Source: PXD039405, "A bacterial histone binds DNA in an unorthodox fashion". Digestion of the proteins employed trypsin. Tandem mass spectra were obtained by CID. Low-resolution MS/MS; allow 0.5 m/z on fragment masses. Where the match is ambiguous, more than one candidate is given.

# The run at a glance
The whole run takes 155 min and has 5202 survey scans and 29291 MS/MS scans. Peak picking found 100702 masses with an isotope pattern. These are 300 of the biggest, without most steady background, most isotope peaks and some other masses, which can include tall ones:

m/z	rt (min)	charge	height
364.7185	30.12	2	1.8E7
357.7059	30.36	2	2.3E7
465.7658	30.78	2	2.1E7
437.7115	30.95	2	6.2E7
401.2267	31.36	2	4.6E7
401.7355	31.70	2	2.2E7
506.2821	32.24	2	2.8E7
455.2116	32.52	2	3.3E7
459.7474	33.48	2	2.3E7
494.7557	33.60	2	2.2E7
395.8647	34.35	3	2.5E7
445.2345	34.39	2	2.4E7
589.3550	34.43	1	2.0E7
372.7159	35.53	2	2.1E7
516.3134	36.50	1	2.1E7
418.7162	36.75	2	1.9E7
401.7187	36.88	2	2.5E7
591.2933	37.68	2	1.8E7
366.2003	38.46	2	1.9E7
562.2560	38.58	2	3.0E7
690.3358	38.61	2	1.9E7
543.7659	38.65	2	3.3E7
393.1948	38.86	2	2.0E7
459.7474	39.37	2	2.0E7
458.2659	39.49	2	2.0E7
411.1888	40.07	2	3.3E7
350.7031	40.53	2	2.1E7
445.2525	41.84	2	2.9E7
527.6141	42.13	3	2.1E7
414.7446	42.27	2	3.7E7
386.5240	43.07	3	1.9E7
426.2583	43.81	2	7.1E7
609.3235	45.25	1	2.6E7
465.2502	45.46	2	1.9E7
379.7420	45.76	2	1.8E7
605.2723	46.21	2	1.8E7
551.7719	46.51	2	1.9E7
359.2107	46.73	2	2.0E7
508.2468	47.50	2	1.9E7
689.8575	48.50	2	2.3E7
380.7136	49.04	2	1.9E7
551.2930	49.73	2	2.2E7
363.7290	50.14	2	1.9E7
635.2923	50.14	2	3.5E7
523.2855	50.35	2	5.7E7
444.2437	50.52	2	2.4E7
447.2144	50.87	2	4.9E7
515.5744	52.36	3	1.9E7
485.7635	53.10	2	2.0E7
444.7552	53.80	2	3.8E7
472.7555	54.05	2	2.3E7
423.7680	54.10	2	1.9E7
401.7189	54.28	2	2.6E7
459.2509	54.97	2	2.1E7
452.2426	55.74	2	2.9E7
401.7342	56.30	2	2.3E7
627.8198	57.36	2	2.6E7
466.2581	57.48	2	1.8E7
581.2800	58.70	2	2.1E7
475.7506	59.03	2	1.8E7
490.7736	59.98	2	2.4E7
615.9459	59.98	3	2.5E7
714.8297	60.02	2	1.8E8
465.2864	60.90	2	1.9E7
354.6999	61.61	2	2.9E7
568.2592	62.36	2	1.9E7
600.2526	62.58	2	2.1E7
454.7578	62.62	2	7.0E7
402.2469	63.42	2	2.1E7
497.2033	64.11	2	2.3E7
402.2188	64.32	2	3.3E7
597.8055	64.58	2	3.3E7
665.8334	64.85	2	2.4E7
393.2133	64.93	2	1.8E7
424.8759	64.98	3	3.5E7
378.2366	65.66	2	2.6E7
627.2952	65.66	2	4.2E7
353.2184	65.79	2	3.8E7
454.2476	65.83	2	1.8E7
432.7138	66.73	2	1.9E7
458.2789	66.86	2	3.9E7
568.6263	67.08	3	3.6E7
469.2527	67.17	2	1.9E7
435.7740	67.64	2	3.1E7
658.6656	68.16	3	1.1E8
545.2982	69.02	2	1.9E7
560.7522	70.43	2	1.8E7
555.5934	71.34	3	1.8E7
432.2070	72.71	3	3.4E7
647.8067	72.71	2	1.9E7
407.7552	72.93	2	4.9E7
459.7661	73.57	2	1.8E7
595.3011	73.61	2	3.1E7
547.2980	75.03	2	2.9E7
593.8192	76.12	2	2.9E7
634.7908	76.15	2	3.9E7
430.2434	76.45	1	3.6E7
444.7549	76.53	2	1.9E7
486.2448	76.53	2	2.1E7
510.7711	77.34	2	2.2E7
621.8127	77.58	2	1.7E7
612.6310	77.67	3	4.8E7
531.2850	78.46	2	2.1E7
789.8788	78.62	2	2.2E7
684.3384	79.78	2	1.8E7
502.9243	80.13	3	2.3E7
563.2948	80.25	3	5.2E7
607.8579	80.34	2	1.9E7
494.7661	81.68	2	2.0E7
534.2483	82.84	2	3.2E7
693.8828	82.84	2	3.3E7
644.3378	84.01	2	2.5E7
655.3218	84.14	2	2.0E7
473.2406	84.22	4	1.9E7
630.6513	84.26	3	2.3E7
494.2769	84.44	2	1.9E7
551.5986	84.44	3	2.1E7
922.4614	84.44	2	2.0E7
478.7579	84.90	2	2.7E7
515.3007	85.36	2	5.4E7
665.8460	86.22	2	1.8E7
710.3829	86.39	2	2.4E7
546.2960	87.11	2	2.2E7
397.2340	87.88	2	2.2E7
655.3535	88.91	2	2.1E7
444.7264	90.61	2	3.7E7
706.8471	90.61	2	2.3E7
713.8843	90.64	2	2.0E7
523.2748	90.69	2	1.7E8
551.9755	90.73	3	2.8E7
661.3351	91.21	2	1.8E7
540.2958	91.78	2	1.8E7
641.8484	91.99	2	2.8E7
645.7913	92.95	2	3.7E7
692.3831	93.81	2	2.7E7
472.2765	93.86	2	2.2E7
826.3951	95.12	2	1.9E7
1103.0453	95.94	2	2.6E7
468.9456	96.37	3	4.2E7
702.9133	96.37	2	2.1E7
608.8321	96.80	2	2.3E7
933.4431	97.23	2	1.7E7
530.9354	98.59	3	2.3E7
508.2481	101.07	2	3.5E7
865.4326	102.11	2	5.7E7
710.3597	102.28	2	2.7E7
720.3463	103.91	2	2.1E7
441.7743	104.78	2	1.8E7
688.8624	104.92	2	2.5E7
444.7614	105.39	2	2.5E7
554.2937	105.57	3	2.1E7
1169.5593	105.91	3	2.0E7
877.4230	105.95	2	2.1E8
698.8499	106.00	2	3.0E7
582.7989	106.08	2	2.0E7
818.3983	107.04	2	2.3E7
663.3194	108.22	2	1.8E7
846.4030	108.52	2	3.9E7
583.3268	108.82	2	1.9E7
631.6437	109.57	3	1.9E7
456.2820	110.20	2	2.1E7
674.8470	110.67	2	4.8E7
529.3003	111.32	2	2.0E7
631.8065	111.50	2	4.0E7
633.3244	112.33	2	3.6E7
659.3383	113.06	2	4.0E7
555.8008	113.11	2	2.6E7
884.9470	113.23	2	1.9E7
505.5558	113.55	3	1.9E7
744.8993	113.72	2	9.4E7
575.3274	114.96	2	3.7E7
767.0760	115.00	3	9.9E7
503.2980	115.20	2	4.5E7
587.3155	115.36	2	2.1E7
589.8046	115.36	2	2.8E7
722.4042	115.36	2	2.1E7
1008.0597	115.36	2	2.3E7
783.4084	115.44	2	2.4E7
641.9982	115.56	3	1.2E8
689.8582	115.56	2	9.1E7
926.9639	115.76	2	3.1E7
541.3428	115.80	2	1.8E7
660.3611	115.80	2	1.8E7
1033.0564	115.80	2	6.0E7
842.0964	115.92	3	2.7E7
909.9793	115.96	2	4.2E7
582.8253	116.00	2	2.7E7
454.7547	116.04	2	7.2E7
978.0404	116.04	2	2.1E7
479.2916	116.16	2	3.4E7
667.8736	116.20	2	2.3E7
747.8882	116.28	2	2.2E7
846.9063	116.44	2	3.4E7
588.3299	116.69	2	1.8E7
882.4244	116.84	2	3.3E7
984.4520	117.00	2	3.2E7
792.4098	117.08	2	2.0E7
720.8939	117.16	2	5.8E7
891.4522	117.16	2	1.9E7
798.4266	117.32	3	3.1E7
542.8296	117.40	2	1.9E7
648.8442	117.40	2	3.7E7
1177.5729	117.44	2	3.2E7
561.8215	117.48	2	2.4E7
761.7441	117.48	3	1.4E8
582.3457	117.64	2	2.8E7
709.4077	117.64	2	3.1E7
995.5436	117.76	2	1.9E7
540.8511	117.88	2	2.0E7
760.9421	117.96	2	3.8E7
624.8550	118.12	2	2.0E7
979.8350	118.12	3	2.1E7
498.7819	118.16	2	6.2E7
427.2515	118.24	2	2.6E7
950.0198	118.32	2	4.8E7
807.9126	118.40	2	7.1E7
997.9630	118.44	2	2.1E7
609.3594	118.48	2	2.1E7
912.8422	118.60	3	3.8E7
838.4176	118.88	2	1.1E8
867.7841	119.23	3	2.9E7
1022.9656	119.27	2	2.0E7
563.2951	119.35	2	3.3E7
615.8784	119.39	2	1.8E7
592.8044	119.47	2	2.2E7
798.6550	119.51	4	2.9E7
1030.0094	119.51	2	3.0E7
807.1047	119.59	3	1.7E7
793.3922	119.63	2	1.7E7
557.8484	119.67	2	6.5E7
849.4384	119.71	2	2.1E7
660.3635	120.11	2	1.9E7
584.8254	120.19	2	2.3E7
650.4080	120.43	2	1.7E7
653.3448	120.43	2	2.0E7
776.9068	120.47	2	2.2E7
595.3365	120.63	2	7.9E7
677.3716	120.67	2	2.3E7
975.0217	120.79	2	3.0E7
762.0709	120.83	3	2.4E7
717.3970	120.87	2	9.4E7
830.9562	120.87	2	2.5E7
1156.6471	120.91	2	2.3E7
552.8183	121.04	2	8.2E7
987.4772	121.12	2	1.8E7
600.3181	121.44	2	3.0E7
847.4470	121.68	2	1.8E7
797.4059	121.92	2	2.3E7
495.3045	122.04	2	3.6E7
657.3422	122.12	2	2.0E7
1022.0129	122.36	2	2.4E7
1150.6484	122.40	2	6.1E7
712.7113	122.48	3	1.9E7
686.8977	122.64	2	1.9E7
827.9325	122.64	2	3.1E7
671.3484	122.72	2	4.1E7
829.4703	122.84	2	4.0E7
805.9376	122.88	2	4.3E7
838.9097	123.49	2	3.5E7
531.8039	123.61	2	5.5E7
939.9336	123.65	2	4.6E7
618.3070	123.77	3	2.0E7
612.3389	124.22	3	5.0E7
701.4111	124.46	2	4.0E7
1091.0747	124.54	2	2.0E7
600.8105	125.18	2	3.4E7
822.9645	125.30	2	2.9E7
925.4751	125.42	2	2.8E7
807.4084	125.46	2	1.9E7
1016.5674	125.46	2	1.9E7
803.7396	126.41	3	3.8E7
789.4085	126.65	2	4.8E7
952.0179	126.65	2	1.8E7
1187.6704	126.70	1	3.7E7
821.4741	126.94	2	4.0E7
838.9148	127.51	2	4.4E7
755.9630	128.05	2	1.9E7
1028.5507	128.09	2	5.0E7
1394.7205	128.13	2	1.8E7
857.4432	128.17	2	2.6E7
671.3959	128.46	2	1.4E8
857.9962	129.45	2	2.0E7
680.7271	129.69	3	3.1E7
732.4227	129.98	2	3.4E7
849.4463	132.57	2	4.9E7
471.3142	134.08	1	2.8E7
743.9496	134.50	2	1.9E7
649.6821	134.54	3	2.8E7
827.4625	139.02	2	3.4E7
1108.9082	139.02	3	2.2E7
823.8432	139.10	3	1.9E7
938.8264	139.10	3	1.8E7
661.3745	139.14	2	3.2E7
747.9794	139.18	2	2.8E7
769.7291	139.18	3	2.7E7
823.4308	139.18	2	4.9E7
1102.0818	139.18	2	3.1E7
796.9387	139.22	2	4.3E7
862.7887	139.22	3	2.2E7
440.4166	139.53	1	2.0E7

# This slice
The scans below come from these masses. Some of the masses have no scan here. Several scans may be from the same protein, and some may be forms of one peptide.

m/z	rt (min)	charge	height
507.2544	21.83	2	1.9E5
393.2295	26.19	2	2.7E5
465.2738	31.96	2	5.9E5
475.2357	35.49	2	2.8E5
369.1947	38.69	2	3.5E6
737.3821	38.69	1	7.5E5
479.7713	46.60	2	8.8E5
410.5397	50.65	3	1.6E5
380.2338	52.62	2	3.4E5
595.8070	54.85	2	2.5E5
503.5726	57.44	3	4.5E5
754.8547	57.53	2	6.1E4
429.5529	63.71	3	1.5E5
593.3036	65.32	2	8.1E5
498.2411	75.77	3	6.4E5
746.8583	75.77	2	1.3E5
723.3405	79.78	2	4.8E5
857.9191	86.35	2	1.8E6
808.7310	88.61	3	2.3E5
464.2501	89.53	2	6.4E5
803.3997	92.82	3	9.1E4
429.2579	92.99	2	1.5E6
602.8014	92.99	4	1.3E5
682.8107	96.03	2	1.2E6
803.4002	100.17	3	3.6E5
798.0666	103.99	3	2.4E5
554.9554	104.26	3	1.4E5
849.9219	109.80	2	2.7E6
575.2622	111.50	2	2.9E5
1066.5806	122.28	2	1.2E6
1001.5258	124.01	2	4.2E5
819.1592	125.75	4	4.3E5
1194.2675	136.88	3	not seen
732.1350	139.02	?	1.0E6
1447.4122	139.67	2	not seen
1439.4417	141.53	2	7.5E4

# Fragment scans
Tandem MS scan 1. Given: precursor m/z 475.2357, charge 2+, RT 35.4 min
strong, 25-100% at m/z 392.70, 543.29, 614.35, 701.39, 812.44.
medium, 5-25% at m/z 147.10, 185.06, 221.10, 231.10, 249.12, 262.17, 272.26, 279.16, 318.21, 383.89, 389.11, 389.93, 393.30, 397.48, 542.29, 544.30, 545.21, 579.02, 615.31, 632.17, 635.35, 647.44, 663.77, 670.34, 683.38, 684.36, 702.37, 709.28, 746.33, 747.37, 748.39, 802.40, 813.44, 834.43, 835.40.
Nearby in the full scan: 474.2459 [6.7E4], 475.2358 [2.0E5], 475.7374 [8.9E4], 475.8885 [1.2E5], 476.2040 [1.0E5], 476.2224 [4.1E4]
Proposed sequence: M(+15.99)TSAPAIDK
Confidence in the match: 0.95
Peak annotations: 543.29 -> y5, 701.39 -> y7, 614.35 -> y6, 392.70 -> y8-H2O²⁺, 262.17 -> y2, 249.12 -> b2, 683.38 -> y7-H2O, 544.30 -> y5 iso1, 272.26 -> y5²⁺, 389.11 -> b4-H2O, 702.37 -> y7 iso1, 615.31 -> y6 iso1, 318.21 -> b3-H2O, 670.34 -> b7-H2O, 802.40 -> y8, 231.10 -> b2-H2O, 147.10 -> y1, 221.10 -> a2

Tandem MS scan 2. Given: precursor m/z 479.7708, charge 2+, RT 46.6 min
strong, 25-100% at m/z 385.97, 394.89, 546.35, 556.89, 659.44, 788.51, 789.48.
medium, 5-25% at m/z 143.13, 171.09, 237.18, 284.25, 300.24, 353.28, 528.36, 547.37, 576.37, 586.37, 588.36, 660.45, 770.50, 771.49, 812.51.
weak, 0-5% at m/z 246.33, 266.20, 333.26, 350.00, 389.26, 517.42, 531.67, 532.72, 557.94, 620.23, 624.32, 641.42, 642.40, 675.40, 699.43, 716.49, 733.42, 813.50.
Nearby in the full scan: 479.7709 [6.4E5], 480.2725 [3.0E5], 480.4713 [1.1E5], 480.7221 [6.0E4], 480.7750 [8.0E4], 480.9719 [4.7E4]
Proposed sequence: AVELYVHK
Confidence in the match: 0.99
Peak annotations: 788.51 -> y6, 385.97 -> y6-H2O²⁺, 659.44 -> y5, 789.48 -> y6 iso1, 546.35 -> y4, 394.89 -> y6²⁺, 660.45 -> y5 iso1, 171.09 -> b2, 770.50 -> y6-H2O, 143.13 -> a2, 300.24 -> b3, 812.51 -> b7, 547.37 -> y4 iso1, 284.25 -> y2, 528.36 -> y4-H2O, 576.37 -> b5, 813.50 -> b7 iso1, 266.20 -> y2-H2O, 642.40 -> y5-NH3, 675.40 -> b6, 641.42 -> y5-H2O

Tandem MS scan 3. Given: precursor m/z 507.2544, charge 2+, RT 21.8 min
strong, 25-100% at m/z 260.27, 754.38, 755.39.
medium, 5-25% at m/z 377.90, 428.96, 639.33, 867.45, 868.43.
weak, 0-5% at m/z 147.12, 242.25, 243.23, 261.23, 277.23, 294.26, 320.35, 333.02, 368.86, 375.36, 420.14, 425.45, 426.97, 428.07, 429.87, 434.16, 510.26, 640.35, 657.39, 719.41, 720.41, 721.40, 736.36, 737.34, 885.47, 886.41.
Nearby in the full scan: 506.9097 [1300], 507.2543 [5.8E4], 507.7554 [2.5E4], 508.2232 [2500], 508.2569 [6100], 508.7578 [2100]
Proposed sequence: HRSEEDLK
Confidence in the match: 0.99
Peak annotations: 754.38 -> b6, 755.39 -> b6 iso1, 260.27 -> y2, 377.90 -> b6²⁺, 867.45 -> b7, 639.33 -> b5, 868.43 -> b7 iso1, 242.25 -> y2-H2O, 720.41 -> y6, 375.36 -> y3, 147.12 -> y1, 294.26 -> b2, 737.34 -> b6-NH3, 736.36 -> b6-H2O, 640.35 -> b5 iso1, 510.26 -> b4, 277.23 -> b2-NH3, 721.40 -> y6 iso1

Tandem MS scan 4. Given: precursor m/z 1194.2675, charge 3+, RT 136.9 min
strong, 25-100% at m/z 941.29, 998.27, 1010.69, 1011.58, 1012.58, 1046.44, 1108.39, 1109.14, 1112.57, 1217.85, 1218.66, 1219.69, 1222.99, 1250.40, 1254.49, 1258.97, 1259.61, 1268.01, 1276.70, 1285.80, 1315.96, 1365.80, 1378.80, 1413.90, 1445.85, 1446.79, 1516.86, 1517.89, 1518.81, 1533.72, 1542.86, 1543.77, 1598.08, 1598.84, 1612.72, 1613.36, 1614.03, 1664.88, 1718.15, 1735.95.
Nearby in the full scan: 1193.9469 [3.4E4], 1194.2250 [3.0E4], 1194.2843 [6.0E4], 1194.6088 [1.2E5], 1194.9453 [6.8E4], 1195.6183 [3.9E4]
Proposed sequence: no confident match

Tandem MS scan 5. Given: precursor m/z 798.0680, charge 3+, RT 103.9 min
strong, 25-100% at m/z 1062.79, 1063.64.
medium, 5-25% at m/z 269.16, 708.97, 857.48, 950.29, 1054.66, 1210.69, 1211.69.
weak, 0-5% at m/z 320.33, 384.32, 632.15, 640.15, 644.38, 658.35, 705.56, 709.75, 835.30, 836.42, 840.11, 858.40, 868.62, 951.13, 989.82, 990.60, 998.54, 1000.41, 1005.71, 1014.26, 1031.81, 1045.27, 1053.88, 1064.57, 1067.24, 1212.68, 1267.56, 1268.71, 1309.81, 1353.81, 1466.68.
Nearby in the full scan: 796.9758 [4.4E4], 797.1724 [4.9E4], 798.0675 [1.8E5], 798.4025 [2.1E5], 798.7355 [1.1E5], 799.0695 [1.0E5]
Proposed sequence: MHPQYGLVIMNNHPNISDAIK
Confidence in the match: 0.99
Peak annotations: 1062.79 -> y19²⁺, 708.97 -> y19³⁺, 950.29 -> y17²⁺, 269.16 -> b2, 857.48 -> y8, 868.62 -> y16²⁺, 1267.56 -> b11-NH3, 1353.81 -> y12, 1031.81 -> b18²⁺, 1067.24 -> b19²⁺, 1268.71 -> b11-NH3 iso1

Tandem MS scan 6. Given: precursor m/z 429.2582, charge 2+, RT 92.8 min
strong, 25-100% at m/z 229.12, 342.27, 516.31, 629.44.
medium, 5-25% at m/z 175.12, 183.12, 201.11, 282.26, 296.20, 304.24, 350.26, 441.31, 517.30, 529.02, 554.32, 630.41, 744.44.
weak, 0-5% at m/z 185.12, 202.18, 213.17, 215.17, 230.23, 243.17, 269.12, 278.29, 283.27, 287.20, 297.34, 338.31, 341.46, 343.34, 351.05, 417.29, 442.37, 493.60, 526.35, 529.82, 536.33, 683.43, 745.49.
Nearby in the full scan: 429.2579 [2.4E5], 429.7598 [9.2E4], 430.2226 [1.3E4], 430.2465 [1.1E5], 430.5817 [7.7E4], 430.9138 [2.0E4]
Proposed sequence: LDLVLER
Confidence in the match: 0.99
Peak annotations: 629.44 -> y5, 516.31 -> y4, 229.12 -> b2, 342.27 -> b3, 630.41 -> y5 iso1, 175.12 -> y1, 304.24 -> y2, 744.44 -> y6, 201.11 -> a2, 441.31 -> b4, 517.30 -> y4 iso1, 554.32 -> b5, 526.35 -> a5, 745.49 -> y6 iso1, 417.29 -> y3, 683.43 -> b6, 442.37 -> b4 iso1, 536.33 -> b5-H2O

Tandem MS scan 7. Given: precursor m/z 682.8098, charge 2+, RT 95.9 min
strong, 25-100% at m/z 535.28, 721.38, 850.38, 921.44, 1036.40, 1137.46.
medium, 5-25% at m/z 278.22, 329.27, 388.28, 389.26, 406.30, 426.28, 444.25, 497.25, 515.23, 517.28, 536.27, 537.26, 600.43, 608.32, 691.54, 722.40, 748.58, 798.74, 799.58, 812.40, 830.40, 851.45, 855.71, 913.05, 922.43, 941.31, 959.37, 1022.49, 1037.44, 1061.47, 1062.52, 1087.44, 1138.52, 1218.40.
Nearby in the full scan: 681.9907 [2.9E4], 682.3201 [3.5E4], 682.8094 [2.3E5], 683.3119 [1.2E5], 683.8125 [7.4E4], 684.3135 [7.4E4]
Proposed sequence: GGLTDAEWEQMK
Confidence in the match: 0.99
Peak annotations: 721.38 -> y5, 850.38 -> y6, 921.44 -> y7, 1036.40 -> y8, 535.28 -> y4, 1137.46 -> y9, 830.40 -> b8, 722.40 -> y5 iso1, 922.43 -> y7 iso1, 851.45 -> y6 iso1, 1037.44 -> y8 iso1, 497.25 -> b6-H2O, 959.37 -> b9, 406.30 -> y3, 426.28 -> b5-H2O, 1138.52 -> y9 iso1, 515.23 -> b6, 536.27 -> y4 iso1, 444.25 -> b5, 812.40 -> b8-H2O, 389.26 -> y3-NH3, 1218.40 -> b11, 1087.44 -> b10, 329.27 -> b4, 278.22 -> y2, 388.28 -> y3-H2O, 517.28 -> y4-H2O, 941.31 -> b9-H2O

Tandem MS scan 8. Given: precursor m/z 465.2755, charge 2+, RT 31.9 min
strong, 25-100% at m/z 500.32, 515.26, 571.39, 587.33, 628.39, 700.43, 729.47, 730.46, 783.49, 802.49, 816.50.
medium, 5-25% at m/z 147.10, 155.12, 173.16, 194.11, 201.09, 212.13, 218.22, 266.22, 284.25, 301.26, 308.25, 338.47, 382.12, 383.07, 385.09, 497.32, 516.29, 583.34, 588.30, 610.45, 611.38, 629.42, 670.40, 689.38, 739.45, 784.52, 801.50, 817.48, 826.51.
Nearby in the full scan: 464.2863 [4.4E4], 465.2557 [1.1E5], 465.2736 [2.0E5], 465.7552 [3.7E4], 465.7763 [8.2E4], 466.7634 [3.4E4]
Proposed sequence: LSTIRPDK
Confidence in the match: 0.98
Peak annotations: 729.47 -> y6, 628.39 -> y5, 515.26 -> y4, 816.50 -> y7, 730.46 -> y6 iso1, 783.49 -> b7, 571.39 -> b5, 817.48 -> y7 iso1, 611.38 -> y5-NH3, 629.42 -> y5 iso1, 784.52 -> b7 iso1, 201.09 -> b2, 284.25 -> b3-H2O, 147.10 -> y1, 173.16 -> a2, 516.29 -> y4 iso1, 497.32 -> y4-H2O, 610.45 -> y5-H2O

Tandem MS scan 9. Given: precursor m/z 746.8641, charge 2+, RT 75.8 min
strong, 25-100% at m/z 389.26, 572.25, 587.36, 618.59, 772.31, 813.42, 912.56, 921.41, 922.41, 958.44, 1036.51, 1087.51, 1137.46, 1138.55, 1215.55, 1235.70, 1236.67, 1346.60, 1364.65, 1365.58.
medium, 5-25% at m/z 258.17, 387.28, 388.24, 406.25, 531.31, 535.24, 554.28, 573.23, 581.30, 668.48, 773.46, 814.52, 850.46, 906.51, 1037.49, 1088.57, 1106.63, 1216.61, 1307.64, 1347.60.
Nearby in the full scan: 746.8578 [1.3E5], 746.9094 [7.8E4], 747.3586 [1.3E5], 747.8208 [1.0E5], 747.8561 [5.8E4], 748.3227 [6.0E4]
Relative to scan 7, the neutral mass is about 128.11 Da heavier. Shared peaks include scan 7's y3, y4, y6, y7, y8 and y9. Shifted by that mass: scan 7's b5 to 572.25 (b6 here), b8 to 958.44 (b9 here), b9 to 1087.51 (b10 here), b10 to 1215.55 (b11 here), b11 to 1346.60 (b12 here).
Proposed sequence: KGGLTDAEWEQMK
Confidence in the match: 0.90
Peak annotations: 921.41 -> y7, 1364.65 -> y12, 1137.46 -> y9, 572.25 -> b6, 772.31 -> b8, 1087.51 -> b10, 958.44 -> b9, 1215.55 -> b11, 1365.58 -> y12 iso1, 1036.51 -> y8, 1138.55 -> y9 iso1, 389.26 -> y3-NH3, 1346.60 -> b12, 922.41 -> y7 iso1, 1216.61 -> b11 iso1, 1088.57 -> b10 iso1, 535.24 -> y4, 850.46 -> y6, 1037.49 -> y8 iso1, 388.24 -> y3-H2O, 1307.64 -> y11, 406.25 -> y3, 554.28 -> b6-H2O, 573.23 -> b6 iso1, 773.46 -> b8 iso1

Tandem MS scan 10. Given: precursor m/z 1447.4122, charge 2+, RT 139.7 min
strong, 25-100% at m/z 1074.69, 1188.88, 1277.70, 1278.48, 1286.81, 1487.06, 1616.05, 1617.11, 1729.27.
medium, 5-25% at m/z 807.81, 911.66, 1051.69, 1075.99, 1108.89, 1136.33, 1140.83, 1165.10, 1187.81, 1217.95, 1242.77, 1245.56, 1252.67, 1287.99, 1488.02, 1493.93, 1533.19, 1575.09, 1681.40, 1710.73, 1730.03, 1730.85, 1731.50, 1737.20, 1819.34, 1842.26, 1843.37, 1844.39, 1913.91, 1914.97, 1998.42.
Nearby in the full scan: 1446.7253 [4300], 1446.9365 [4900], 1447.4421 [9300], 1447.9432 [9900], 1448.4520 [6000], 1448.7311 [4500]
Proposed sequence: LLIPM(+15.99)ILGLALIESLVIYALIIALGLK via the M+1 peak
Confidence in the match: 0.90
Peak annotations: 1277.70 -> b12 or y24²⁺, 1616.05 -> y15, 1729.27 -> y16, 1074.69 -> y10, 1286.81 -> y12, 1617.11 -> y15 iso1, 1487.06 -> y14, 1842.26 -> y17, 1051.69 -> b10, 1287.99 -> y12 iso1, 1187.81 -> y11, 1493.93 -> b14, 1819.34 -> b17, 1843.37 -> y17 iso1, 1488.02 -> y14 iso1, 911.66 -> y9

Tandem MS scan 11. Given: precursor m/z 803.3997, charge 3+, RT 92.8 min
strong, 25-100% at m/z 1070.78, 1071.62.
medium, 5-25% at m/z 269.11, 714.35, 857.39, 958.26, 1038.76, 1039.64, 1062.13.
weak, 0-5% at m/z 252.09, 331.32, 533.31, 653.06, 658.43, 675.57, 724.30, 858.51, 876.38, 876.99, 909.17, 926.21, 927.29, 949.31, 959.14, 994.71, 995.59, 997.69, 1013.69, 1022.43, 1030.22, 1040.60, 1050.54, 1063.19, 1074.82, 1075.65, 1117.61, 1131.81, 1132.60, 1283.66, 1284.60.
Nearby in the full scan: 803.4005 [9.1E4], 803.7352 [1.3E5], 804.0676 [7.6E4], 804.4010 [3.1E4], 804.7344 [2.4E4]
Compared with scan 5, the neutral mass is about 16.00 Da heavier. Shared peaks include that scan's b2 and y8. Shifted by that mass, divided by the ion's charge: scan 5's y16²⁺ to 876.38, y17²⁺ to 958.26, y19²⁺ to 1070.78.
Proposed sequence: MHPQYGLVIM(+15.99)NNHPNISDAIK
Confidence in the match: 0.99
Peak annotations: 1070.78 -> y19²⁺, 714.35 -> b6, 958.26 -> y17²⁺, 857.39 -> y8, 269.11 -> b2, 858.51 -> y8 iso1, 1131.81 -> b20²⁺, 876.38 -> y16²⁺

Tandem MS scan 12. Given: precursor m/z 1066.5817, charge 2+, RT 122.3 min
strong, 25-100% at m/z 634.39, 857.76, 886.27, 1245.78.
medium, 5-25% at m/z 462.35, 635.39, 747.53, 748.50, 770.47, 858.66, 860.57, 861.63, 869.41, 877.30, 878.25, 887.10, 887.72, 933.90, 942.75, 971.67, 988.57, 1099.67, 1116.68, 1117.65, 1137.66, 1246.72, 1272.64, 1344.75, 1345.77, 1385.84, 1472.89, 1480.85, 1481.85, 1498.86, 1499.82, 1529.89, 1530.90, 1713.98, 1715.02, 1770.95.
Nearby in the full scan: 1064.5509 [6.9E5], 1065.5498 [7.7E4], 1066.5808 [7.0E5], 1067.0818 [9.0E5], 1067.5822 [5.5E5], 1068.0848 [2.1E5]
Proposed sequence: unknown

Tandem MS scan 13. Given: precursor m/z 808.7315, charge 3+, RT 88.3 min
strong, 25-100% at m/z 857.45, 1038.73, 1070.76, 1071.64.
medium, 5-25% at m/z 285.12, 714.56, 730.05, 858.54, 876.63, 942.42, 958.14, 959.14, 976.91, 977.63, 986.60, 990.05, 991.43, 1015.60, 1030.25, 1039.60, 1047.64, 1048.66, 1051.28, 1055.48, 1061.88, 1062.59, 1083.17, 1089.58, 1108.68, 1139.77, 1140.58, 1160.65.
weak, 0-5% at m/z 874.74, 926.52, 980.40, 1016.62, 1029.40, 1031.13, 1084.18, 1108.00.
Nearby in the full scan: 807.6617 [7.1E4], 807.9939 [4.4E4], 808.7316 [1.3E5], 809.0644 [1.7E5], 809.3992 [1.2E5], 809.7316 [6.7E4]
Relative to scan 11, this peptide measures about 16.00 Da heavier. The peaks in common include scan 11's y8, y16²⁺, y17²⁺ and y19²⁺. Shifted by that mass, divided by the ion's charge: scan 11's b2 to 285.12, b20²⁺ to 1139.77.
Proposed sequence: M(+15.99)HPQYGLVIM(+15.99)NNHPNISDAIK
Confidence in the match: 0.99
Peak annotations: 1070.76 -> y19²⁺, 1038.73 -> b18-H2O²⁺, 857.45 -> y8, 958.14 -> y17²⁺, 876.63 -> y16²⁺, 1047.64 -> b18²⁺, 1083.17 -> b19²⁺, 1061.88 -> y19-H2O²⁺ or y19-NH3²⁺, 285.12 -> b2, 1139.77 -> b20²⁺, 858.54 -> y8 iso1, 942.42 -> b8, 990.05 -> b17²⁺, 1108.68 -> y10, 1055.48 -> b9

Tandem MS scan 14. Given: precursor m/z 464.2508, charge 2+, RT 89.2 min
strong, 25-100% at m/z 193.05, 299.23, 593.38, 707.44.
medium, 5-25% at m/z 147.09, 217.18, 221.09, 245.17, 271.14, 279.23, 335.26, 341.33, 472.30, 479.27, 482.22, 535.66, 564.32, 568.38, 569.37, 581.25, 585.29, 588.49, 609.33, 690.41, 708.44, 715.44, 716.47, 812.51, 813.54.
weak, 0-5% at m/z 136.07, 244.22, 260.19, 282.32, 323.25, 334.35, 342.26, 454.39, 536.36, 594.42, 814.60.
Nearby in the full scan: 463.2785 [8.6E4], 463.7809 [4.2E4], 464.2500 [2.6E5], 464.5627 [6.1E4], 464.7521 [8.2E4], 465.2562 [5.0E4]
Proposed sequence: GYNFVSLK
Confidence in the match: 0.99
Peak annotations: 707.44 -> y6, 593.38 -> y5, 193.05 -> a2, 221.09 -> b2, 708.44 -> y6 iso1, 581.25 -> b5, 690.41 -> y6-NH3, 335.26 -> b3, 147.09 -> y1, 564.32 -> b5-NH3, 482.22 -> b4, 136.07 -> immonium Y, 260.19 -> y2, 594.42 -> y5 iso1

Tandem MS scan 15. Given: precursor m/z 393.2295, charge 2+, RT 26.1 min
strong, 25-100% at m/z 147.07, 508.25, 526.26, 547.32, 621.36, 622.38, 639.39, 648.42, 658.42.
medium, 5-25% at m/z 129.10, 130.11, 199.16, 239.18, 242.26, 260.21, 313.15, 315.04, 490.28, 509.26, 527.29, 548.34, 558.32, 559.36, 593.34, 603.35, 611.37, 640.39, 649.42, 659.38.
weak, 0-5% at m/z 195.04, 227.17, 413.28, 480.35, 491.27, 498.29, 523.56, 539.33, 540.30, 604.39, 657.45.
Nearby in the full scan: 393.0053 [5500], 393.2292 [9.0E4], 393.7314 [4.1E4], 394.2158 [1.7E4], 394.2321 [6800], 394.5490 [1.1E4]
Proposed sequence: HTSSIIK
Confidence in the match: 0.99
Peak annotations: 621.36 -> b6-H2O, 508.25 -> b5-H2O, 648.42 -> y6, 547.32 -> y5, 639.39 -> b6, 147.07 -> y1, 526.26 -> b5, 622.38 -> b6-H2O iso1, 130.11 -> y1-NH3, 260.21 -> y2, 649.42 -> y6 iso1, 129.10 -> y1-H2O, 239.18 -> b2, 640.39 -> b6 iso1, 509.26 -> b5-H2O iso1, 548.34 -> y5 iso1, 611.37 -> a6, 527.29 -> b5 iso1, 242.26 -> y2-H2O, 498.29 -> a5, 413.28 -> b4

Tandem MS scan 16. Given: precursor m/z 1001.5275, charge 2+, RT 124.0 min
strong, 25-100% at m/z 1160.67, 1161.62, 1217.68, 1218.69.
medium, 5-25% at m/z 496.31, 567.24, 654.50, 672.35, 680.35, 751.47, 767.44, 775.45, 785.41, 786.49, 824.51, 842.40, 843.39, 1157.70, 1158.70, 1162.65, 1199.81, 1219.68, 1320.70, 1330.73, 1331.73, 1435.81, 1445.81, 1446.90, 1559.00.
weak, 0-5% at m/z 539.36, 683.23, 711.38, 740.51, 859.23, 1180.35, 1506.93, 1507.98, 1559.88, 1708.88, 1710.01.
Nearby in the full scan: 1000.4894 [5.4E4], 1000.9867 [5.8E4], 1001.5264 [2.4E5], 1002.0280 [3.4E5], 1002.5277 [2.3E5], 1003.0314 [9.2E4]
Proposed sequence: no reliable match

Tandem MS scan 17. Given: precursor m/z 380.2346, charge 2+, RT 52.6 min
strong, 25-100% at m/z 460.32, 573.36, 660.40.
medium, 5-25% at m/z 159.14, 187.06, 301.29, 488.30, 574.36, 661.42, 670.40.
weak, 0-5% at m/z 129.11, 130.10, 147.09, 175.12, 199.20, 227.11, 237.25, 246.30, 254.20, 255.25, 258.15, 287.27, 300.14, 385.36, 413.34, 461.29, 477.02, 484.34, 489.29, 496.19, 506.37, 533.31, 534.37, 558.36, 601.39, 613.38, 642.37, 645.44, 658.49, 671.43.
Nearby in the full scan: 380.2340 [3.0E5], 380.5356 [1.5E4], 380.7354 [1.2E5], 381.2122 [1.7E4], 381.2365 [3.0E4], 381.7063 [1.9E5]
Proposed sequence: VSLIAEK
Confidence in the match: 0.99
Peak annotations: 573.36 -> y5, 660.40 -> y6, 460.32 -> y4, 187.06 -> b2, 661.42 -> y6 iso1, 574.36 -> y5 iso1, 159.14 -> a2, 461.29 -> y4 iso1, 642.37 -> y6-H2O, 413.34 -> b4, 287.27 -> y5²⁺, 300.14 -> b3, 147.09 -> y1, 385.36 -> a4, 613.38 -> b6, 484.34 -> b5

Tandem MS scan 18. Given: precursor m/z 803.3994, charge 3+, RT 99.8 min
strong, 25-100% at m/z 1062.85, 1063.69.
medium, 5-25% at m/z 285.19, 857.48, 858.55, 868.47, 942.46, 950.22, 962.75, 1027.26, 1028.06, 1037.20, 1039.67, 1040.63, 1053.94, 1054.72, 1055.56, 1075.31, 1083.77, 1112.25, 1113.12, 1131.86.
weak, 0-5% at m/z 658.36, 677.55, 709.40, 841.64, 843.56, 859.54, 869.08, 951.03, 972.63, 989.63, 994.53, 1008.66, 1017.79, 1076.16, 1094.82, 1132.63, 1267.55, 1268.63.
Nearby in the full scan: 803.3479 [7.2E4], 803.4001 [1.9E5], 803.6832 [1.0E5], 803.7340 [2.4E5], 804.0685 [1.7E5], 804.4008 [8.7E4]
Against scan 13, this peptide measures about 16.00 Da lighter. Shared peaks include scan 13's b2, b8 and y8. Shifted by that mass, divided by the ion's charge: scan 13's b18²⁺ to 1039.67, b19²⁺ to 1075.31, b20²⁺ to 1131.86, y16²⁺ to 868.47, y17²⁺ to 950.22.
Proposed sequence: M(+15.99)HPQYGLVIMNNHPNISDAIK
Confidence in the match: 0.99
Peak annotations: 1062.85 -> y19²⁺, 857.48 -> y8, 1075.31 -> b19²⁺, 1039.67 -> b18²⁺, 858.55 -> y8 iso1, 950.22 -> y17²⁺, 1131.86 -> b20²⁺, 1053.94 -> y19-H2O²⁺ or y19-NH3²⁺, 868.47 -> y16²⁺, 285.19 -> b2, 942.46 -> b8, 677.55 -> y12²⁺, 994.53 -> y9, 843.56 -> b7

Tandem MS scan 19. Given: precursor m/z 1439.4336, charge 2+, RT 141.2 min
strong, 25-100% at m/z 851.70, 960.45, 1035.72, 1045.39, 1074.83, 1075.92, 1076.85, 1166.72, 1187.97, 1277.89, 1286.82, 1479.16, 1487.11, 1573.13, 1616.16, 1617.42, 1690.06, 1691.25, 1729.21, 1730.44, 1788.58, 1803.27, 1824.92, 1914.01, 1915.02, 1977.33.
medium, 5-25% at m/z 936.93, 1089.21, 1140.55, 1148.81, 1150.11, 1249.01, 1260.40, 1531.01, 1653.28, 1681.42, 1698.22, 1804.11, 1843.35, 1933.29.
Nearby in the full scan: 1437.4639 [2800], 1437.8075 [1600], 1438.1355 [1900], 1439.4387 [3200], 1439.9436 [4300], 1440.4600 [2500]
Proposed sequence: LLIPMILGLALIESLVIYALIIALGLK via the M+1 peak
Confidence in the match: 0.90
Peak annotations: 1286.82 -> y12, 1803.27 -> b17, 1187.97 -> y11, 1616.16 -> y15, 1487.11 -> y14, 1729.21 -> y16, 1035.72 -> b10, 1690.06 -> b16, 1074.83 -> y10, 1691.25 -> b16 iso1, 851.70 -> b8, 1573.13 -> b15-H2O, 1804.11 -> b17 iso1, 1260.40 -> y24-H2O²⁺, 1148.81 -> b11

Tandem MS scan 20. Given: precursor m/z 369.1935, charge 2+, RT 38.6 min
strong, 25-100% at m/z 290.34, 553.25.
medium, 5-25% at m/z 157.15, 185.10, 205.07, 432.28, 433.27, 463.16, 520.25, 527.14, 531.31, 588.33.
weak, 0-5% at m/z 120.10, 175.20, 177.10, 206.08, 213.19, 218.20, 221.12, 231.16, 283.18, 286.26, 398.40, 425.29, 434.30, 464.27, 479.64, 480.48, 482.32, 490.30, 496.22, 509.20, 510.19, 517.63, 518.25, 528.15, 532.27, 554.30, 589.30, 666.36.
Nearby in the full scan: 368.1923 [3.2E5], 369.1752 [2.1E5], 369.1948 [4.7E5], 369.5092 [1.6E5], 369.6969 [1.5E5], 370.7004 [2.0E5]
Proposed sequence: ALGYDAK
Confidence in the match: 0.90
Peak annotations: 553.25 -> y5, 157.15 -> a2, 185.10 -> b2, 520.25 -> b5, 218.20 -> y2, 554.30 -> y5 iso1, 666.36 -> y6, 496.22 -> y4

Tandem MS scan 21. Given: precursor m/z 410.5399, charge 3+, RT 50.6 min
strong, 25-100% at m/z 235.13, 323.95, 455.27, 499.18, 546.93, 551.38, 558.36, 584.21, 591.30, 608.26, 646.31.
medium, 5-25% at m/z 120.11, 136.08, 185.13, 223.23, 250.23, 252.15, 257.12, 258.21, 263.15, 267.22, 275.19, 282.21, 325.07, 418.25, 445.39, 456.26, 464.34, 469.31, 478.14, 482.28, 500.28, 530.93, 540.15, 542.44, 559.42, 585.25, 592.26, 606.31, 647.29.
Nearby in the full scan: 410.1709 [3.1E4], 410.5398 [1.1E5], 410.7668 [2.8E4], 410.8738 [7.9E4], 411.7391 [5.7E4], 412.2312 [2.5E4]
Proposed sequence: HGFLEFSHQK
Confidence in the match: 0.99
Peak annotations: 323.95 -> y5²⁺, 584.21 -> b5, 455.27 -> b4, 499.18 -> y4, 646.31 -> y5, 546.93 -> y9²⁺, 585.25 -> b5 iso1, 542.44 -> b9²⁺, 500.28 -> y4 iso1, 258.21 -> y2-NH3, 120.11 -> immonium F, 647.29 -> y5 iso1, 469.31 -> b8-H2O²⁺, 478.14 -> b8²⁺, 456.26 -> b4 iso1, 275.19 -> y2, 250.23 -> y4²⁺, 257.12 -> y2-H2O, 482.28 -> y4-NH3

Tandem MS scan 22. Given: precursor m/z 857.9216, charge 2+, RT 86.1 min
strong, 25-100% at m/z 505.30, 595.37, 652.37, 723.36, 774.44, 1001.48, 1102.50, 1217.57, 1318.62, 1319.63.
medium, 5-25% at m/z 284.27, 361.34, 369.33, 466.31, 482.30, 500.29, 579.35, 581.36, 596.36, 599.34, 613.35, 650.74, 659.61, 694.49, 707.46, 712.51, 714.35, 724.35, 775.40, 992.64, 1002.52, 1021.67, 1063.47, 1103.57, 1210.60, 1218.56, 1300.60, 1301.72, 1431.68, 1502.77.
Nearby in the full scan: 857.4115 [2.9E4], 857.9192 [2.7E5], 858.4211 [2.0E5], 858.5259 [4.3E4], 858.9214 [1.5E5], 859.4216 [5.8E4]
Proposed sequence: IVAITDTYDAM(+15.99)TTQR
Confidence in the match: 0.99
Peak annotations: 1318.62 -> y11, 1001.48 -> y8, 1217.57 -> y10, 723.36 -> y6, 1102.50 -> y9, 1319.63 -> y11 iso1, 505.30 -> y4, 652.37 -> y5, 595.37 -> b6-H2O, 1300.60 -> y11-H2O, 1002.52 -> y8 iso1, 1218.56 -> y10 iso1, 1210.60 -> b11, 613.35 -> b6, 714.35 -> b7, 992.64 -> b9, 369.33 -> a4, 1103.57 -> y9 iso1, 596.36 -> b6-H2O iso1, 284.27 -> b3, 707.46 -> y12-H2O²⁺, 1063.47 -> b10, 1301.72 -> y11-H2O iso1, 1502.77 -> y13, 1431.68 -> y12, 724.35 -> y6 iso1

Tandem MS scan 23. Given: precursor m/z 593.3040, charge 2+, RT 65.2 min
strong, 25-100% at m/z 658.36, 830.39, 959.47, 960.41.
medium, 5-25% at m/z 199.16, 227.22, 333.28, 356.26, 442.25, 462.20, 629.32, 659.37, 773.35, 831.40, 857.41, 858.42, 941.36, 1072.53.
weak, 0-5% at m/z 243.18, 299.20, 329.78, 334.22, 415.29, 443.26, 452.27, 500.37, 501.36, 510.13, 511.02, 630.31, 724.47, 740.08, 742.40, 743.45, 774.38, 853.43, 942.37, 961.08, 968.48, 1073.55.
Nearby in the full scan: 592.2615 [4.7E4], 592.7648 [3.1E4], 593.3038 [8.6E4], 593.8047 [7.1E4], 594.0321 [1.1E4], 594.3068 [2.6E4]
Proposed sequence: ILEGDPVEGEK
Confidence in the match: 0.99
Peak annotations: 959.47 -> y9, 830.39 -> y8, 960.41 -> y9 iso1, 658.36 -> y6, 831.40 -> y8 iso1, 227.22 -> b2, 199.16 -> a2, 659.37 -> y6 iso1, 941.36 -> y9-H2O, 773.35 -> y7, 1072.53 -> y10, 462.20 -> y4, 356.26 -> b3, 333.28 -> y3, 329.78 -> y6²⁺, 853.43 -> b8, 500.37 -> a5, 1073.55 -> y10 iso1, 774.38 -> y7 iso1, 724.47 -> b7

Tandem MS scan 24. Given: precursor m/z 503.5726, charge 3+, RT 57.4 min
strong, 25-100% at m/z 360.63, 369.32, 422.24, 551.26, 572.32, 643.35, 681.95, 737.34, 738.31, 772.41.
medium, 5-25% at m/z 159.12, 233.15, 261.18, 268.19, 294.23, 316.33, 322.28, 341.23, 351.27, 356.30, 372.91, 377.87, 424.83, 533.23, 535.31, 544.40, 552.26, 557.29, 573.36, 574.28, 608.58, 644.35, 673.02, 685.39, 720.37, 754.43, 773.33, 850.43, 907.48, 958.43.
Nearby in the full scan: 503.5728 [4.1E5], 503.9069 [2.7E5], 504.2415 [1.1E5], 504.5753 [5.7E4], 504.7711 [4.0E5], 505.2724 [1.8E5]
Relative to scan 9, this peptide measures about 15.98 Da heavier. The peaks in common include that scan's b6, b8 and b9. Shifted by that mass: that scan's y3 to 422.24, y4 to 551.26.
Proposed sequence: KGGLTDAEWEQM(+15.99)K
Confidence in the match: 0.99
Peak annotations: 369.32 -> y5²⁺, 737.34 -> y5, 772.41 -> b8, 551.26 -> y4, 643.35 -> b7, 572.32 -> b6, 738.31 -> y5 iso1, 681.95 -> b12²⁺ or y12-H2O²⁺, 422.24 -> y3, 424.83 -> y6-H2O²⁺, 773.33 -> b8 iso1, 544.40 -> b10²⁺, 644.35 -> b7 iso1, 552.26 -> y4 iso1, 322.28 -> b7²⁺, 573.36 -> b6 iso1, 673.02 -> b12-H2O²⁺, 356.30 -> b4, 958.43 -> b9, 377.87 -> b8-H2O²⁺, 159.12 -> immonium W, 535.31 -> b10-H2O²⁺, 533.23 -> y4-H2O, 294.23 -> y2, 608.58 -> b11²⁺, 754.43 -> b8-H2O, 720.37 -> y5-NH3

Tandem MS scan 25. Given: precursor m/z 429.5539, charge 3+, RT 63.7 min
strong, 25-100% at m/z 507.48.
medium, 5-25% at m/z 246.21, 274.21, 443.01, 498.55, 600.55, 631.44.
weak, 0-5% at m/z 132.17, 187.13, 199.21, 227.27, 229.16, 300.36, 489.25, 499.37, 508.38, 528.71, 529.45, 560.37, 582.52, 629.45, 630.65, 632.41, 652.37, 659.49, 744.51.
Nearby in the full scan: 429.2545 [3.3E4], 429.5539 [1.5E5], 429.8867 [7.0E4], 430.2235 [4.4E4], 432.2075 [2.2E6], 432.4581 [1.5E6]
Proposed sequence: SWENELRPQK
Confidence in the match: 0.90
Peak annotations: 507.48 -> y8²⁺, 498.55 -> y8-H2O²⁺ or b8-NH3²⁺, 274.21 -> b2, 246.21 -> a2, 443.01 -> y7²⁺, 600.55 -> y9²⁺

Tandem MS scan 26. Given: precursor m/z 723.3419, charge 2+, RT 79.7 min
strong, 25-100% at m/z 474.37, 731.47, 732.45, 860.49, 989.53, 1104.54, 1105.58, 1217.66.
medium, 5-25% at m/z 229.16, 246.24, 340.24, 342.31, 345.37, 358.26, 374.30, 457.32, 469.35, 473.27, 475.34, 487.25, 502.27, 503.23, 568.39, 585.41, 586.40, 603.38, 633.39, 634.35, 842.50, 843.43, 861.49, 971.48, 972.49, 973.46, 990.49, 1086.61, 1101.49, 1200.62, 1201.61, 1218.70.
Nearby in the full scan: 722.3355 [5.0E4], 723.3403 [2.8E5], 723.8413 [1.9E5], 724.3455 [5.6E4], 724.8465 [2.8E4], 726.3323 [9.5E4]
Proposed sequence: VEIDEEGAEEVAR
Confidence in the match: 0.99
Peak annotations: 731.47 -> y7, 860.49 -> y8, 1104.54 -> y10, 1217.66 -> y11, 474.37 -> y4, 989.53 -> y9, 732.45 -> y7 iso1, 1105.58 -> y10 iso1, 861.49 -> y8 iso1, 1218.70 -> y11 iso1, 229.16 -> b2, 345.37 -> y3, 585.41 -> y5-H2O, 843.43 -> b8, 972.49 -> b9, 990.49 -> y9 iso1, 1200.62 -> b11, 568.39 -> b5-H2O, 457.32 -> b4, 603.38 -> y5, 1086.61 -> y10-H2O, 246.24 -> y2, 1101.49 -> b10, 475.34 -> y4 iso1, 842.50 -> y8-H2O, 342.31 -> b3, 1201.61 -> b11 iso1, 973.46 -> b9 iso1, 971.48 -> y9-H2O

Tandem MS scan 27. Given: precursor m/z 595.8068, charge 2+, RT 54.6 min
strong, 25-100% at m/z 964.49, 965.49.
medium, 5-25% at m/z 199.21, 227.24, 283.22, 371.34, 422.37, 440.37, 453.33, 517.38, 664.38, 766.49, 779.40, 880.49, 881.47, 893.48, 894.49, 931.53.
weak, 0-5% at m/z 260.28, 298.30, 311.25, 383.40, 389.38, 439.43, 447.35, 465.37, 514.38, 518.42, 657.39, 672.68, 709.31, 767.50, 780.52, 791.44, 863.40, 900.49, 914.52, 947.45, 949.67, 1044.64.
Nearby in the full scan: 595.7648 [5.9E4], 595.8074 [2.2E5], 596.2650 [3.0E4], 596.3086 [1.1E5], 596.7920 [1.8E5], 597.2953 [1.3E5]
Proposed sequence: IIANDM(+15.99)GAEIK
Confidence in the match: 0.99
Peak annotations: 964.49 -> y9, 965.49 -> y9 iso1, 893.48 -> y8, 779.40 -> y7, 199.21 -> a2, 227.24 -> b2, 664.38 -> y6, 517.38 -> y5, 894.49 -> y8 iso1, 931.53 -> b9, 371.34 -> y3-H2O, 947.45 -> y9-NH3, 389.38 -> y3, 260.28 -> y2, 298.30 -> b3, 914.52 -> b9-NH3, 447.35 -> y8²⁺, 1044.64 -> b10, 518.42 -> y5 iso1, 780.52 -> y7 iso1, 657.39 -> b6-NH3

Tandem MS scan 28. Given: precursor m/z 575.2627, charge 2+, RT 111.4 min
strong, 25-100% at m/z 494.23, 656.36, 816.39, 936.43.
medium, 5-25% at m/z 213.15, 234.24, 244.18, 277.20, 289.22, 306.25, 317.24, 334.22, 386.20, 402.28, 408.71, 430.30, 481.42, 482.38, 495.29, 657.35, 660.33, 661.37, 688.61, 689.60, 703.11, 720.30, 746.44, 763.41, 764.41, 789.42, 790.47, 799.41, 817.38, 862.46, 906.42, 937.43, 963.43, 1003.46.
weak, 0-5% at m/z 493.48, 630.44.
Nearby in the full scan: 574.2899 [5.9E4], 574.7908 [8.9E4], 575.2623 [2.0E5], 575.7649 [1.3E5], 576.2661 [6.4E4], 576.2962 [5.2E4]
Proposed sequence: WFC(+57.02)PEPWK
Confidence in the match: 0.99
Peak annotations: 816.39 -> y6, 656.36 -> y5, 494.23 -> b3, 817.38 -> b6, 306.25 -> a2, 430.30 -> y3, 789.42 -> a6, 334.22 -> b2, 963.43 -> y7, 1003.46 -> b7, 657.35 -> y5 iso1, 495.29 -> b3 iso1, 408.71 -> y6²⁺, 799.41 -> b6-H2O or y6-NH3, 720.30 -> b5

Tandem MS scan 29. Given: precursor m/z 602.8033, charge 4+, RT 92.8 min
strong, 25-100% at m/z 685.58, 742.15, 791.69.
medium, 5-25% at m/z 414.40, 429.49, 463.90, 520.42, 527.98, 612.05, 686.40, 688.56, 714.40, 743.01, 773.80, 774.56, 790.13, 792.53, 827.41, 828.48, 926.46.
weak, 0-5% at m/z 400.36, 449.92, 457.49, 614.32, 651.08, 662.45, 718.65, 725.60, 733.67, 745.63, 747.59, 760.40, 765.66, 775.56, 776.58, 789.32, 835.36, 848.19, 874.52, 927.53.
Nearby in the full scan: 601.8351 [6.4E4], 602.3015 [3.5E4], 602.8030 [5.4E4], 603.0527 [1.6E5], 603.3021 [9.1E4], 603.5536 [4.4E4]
Proposed sequence: MHPQYGLVIM(+15.99)NNHPNISDAIK
Confidence in the match: 0.90
Peak annotations: 742.15 -> y13²⁺, 685.58 -> y12²⁺, 791.69 -> y14²⁺, 827.41 -> b7, 463.90 -> b8²⁺, 714.40 -> b6, 926.46 -> b8, 527.98 -> y14³⁺, 414.40 -> b7²⁺, 612.05 -> y11²⁺, 828.48 -> b7 iso1, 848.19 -> y15²⁺, 927.53 -> b8 iso1, 760.40 -> y7

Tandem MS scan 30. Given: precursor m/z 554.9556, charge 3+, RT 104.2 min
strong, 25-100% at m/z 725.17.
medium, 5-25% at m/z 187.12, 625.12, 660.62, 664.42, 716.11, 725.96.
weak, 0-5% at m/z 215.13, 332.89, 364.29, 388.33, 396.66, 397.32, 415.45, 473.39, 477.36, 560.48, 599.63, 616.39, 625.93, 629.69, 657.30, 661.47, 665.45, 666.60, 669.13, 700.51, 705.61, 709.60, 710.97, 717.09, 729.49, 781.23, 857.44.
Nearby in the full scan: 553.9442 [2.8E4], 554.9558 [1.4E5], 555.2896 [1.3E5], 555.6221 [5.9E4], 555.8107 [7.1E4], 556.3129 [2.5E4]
Proposed sequence: TIEAEVDLKPGGMFR
Confidence in the match: 0.99
Peak annotations: 725.17 -> y13²⁺, 660.62 -> y12²⁺, 664.42 -> y6, 187.12 -> a2, 215.13 -> b2, 332.89 -> y6²⁺, 665.45 -> y6 iso1

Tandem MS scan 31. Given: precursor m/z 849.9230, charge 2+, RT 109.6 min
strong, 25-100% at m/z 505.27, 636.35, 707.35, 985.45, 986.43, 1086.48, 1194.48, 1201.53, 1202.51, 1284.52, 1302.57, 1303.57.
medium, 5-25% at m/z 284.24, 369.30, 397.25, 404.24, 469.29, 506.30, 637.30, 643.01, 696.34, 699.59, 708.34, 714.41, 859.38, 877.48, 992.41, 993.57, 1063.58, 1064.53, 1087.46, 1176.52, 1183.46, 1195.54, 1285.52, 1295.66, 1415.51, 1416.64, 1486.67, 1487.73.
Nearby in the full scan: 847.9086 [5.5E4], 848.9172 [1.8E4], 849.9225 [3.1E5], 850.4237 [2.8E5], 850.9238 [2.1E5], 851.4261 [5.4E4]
Compared with scan 22, this peptide measures about 16.00 Da lighter. Recurring here: that scan's b3, b7, b9, b10 and y4. Shifted by that mass: scan 22's b11 to 1194.48, y5 to 636.35, y6 to 707.35, y8 to 985.45, y9 to 1086.48.
Proposed sequence: IVAITDTYDAMTTQR
Confidence in the match: 0.99
Peak annotations: 1302.57 -> y11, 707.35 -> y6, 505.27 -> y4, 985.45 -> y8, 636.35 -> y5, 1303.57 -> y11 iso1, 1201.53 -> y10, 1086.48 -> y9, 1194.48 -> b11, 1202.51 -> y10 iso1, 986.43 -> y8 iso1, 1284.52 -> y11-H2O, 1195.54 -> b11 iso1, 1486.67 -> y13, 1063.58 -> b10, 404.24 -> y3, 992.41 -> b9, 1087.46 -> y9 iso1, 1487.73 -> y13 iso1, 714.41 -> b7, 643.01 -> y11-H2O²⁺, 284.24 -> b3, 369.30 -> a4, 1183.46 -> y10-H2O, 506.30 -> y4 iso1, 1415.51 -> y12, 637.30 -> y5 iso1, 877.48 -> b8, 397.25 -> b4, 1064.53 -> b10 iso1, 1176.52 -> b11-H2O, 1295.66 -> b12, 993.57 -> b9 iso1, 859.38 -> b8-H2O, 696.34 -> b7-H2O

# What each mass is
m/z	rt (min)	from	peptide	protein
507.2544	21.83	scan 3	HRSEEDLK	Activator of Hsp90 ATPase homologue 1/2-like C-terminal domain-containing protein (Q6MH84)
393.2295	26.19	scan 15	HTSSIIK	aldH
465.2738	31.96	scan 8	LSTIRPDK	HD-GYP hydrolase domain containing protein (Q6MKR0)
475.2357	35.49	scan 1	M(+15.99)TSAPAIDK	ruvB
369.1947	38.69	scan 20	ALGYDAK	HD-GYP hydrolase domain containing protein (Q6MKR0)
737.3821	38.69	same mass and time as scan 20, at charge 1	ALGYDAK	HD-GYP hydrolase domain containing protein (Q6MKR0)
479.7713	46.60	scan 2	AVELYVHK	Lipoprotein (Q6MNN9)
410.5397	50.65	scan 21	HGFLEFSHQK	aldH
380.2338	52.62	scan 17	VSLIAEK	Calcineurin-like phosphoesterase domain-containing protein (Q6MRM2)
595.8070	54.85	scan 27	IIANDM(+15.99)GAEIK	ruvB
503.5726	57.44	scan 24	KGGLTDAEWEQM(+15.99)K	HD-GYP hydrolase domain containing protein (Q6MKR0)
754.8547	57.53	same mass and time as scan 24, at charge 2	KGGLTDAEWEQM(+15.99)K	HD-GYP hydrolase domain containing protein (Q6MKR0)
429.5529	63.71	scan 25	SWENELRPQK	ruvB
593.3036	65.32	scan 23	ILEGDPVEGEK	ruvB
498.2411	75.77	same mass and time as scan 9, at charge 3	KGGLTDAEWEQMK	HD-GYP hydrolase domain containing protein (Q6MKR0)
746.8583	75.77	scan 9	KGGLTDAEWEQMK	HD-GYP hydrolase domain containing protein (Q6MKR0)
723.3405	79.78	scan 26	VEIDEEGAEEVAR	ruvB
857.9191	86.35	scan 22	IVAITDTYDAM(+15.99)TTQR	HD-GYP hydrolase domain containing protein (Q6MKR0)
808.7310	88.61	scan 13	M(+15.99)HPQYGLVIM(+15.99)NNHPNISDAIK	HD-GYP hydrolase domain containing protein (Q6MKR0)
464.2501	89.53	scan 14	GYNFVSLK	Calcineurin-like phosphoesterase domain-containing protein (Q6MRM2)
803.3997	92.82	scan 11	MHPQYGLVIM(+15.99)NNHPNISDAIK	HD-GYP hydrolase domain containing protein (Q6MKR0)
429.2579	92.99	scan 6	LDLVLER	Activator of Hsp90 ATPase homologue 1/2-like C-terminal domain-containing protein (Q6MH84)
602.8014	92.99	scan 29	MHPQYGLVIM(+15.99)NNHPNISDAIK	HD-GYP hydrolase domain containing protein (Q6MKR0)
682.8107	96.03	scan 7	GGLTDAEWEQMK	HD-GYP hydrolase domain containing protein (Q6MKR0)
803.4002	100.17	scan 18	M(+15.99)HPQYGLVIMNNHPNISDAIK	HD-GYP hydrolase domain containing protein (Q6MKR0)
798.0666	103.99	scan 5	MHPQYGLVIMNNHPNISDAIK	HD-GYP hydrolase domain containing protein (Q6MKR0)
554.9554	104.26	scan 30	TIEAEVDLKPGGMFR	Activator of Hsp90 ATPase homologue 1/2-like C-terminal domain-containing protein (Q6MH84)
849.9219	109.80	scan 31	IVAITDTYDAMTTQR	HD-GYP hydrolase domain containing protein (Q6MKR0)
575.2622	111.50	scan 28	WFC(+57.02)PEPWK	Activator of Hsp90 ATPase homologue 1/2-like C-terminal domain-containing protein (Q6MH84)
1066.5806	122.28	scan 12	unassigned	-
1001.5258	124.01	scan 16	unassigned	-
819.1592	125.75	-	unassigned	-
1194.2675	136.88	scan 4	unassigned	-
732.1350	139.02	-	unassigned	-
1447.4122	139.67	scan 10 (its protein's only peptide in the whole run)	LLIPM(+15.99)ILGLALIESLVIYALIIALGLK via the M+1 peak	H (rests on one peptide)
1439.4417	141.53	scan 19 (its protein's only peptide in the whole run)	LLIPMILGLALIESLVIYALIIALGLK via the M+1 peak	H (rests on one peptide)

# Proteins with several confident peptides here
- Scans 1, 23, 25, 26 and 27: 5 peptides of Holliday junction branch migration complex subunit RuvB (ruvB, P61529). These scans cover residues 4-24, 71-90 and 199-211 of its 329 residues.
- Scans 3, 6, 28 and 30: 4 peptides of Activator of Hsp90 ATPase homologue 1/2-like C-terminal domain-containing protein (Bd3671, Q6MH84). These scans cover residues 7-13, 35-57 and 128-135 of its 160 residues.
- Scans 5, 7, 8, 9, 11, 13, 18, 20, 22, 24, 29 and 31: 6 peptides of HD-GYP hydrolase domain containing protein (Bd2325, Q6MKR0). These scans cover residues 29-36, 181-187, 214-247 and 277-291 of its 332 residues.
- Scans 14 and 17: 2 peptides of Calcineurin-like phosphoesterase domain-containing protein (Bd0054, Q6MRM2). These scans cover residues 196-203 and 285-291 of its 473 residues.
- Scans 15 and 21: 2 peptides of Aldehyde dehydrogenase (aldH, Q6MKW1). These scans cover residues 143-149 and 423-432 of its 467 residues.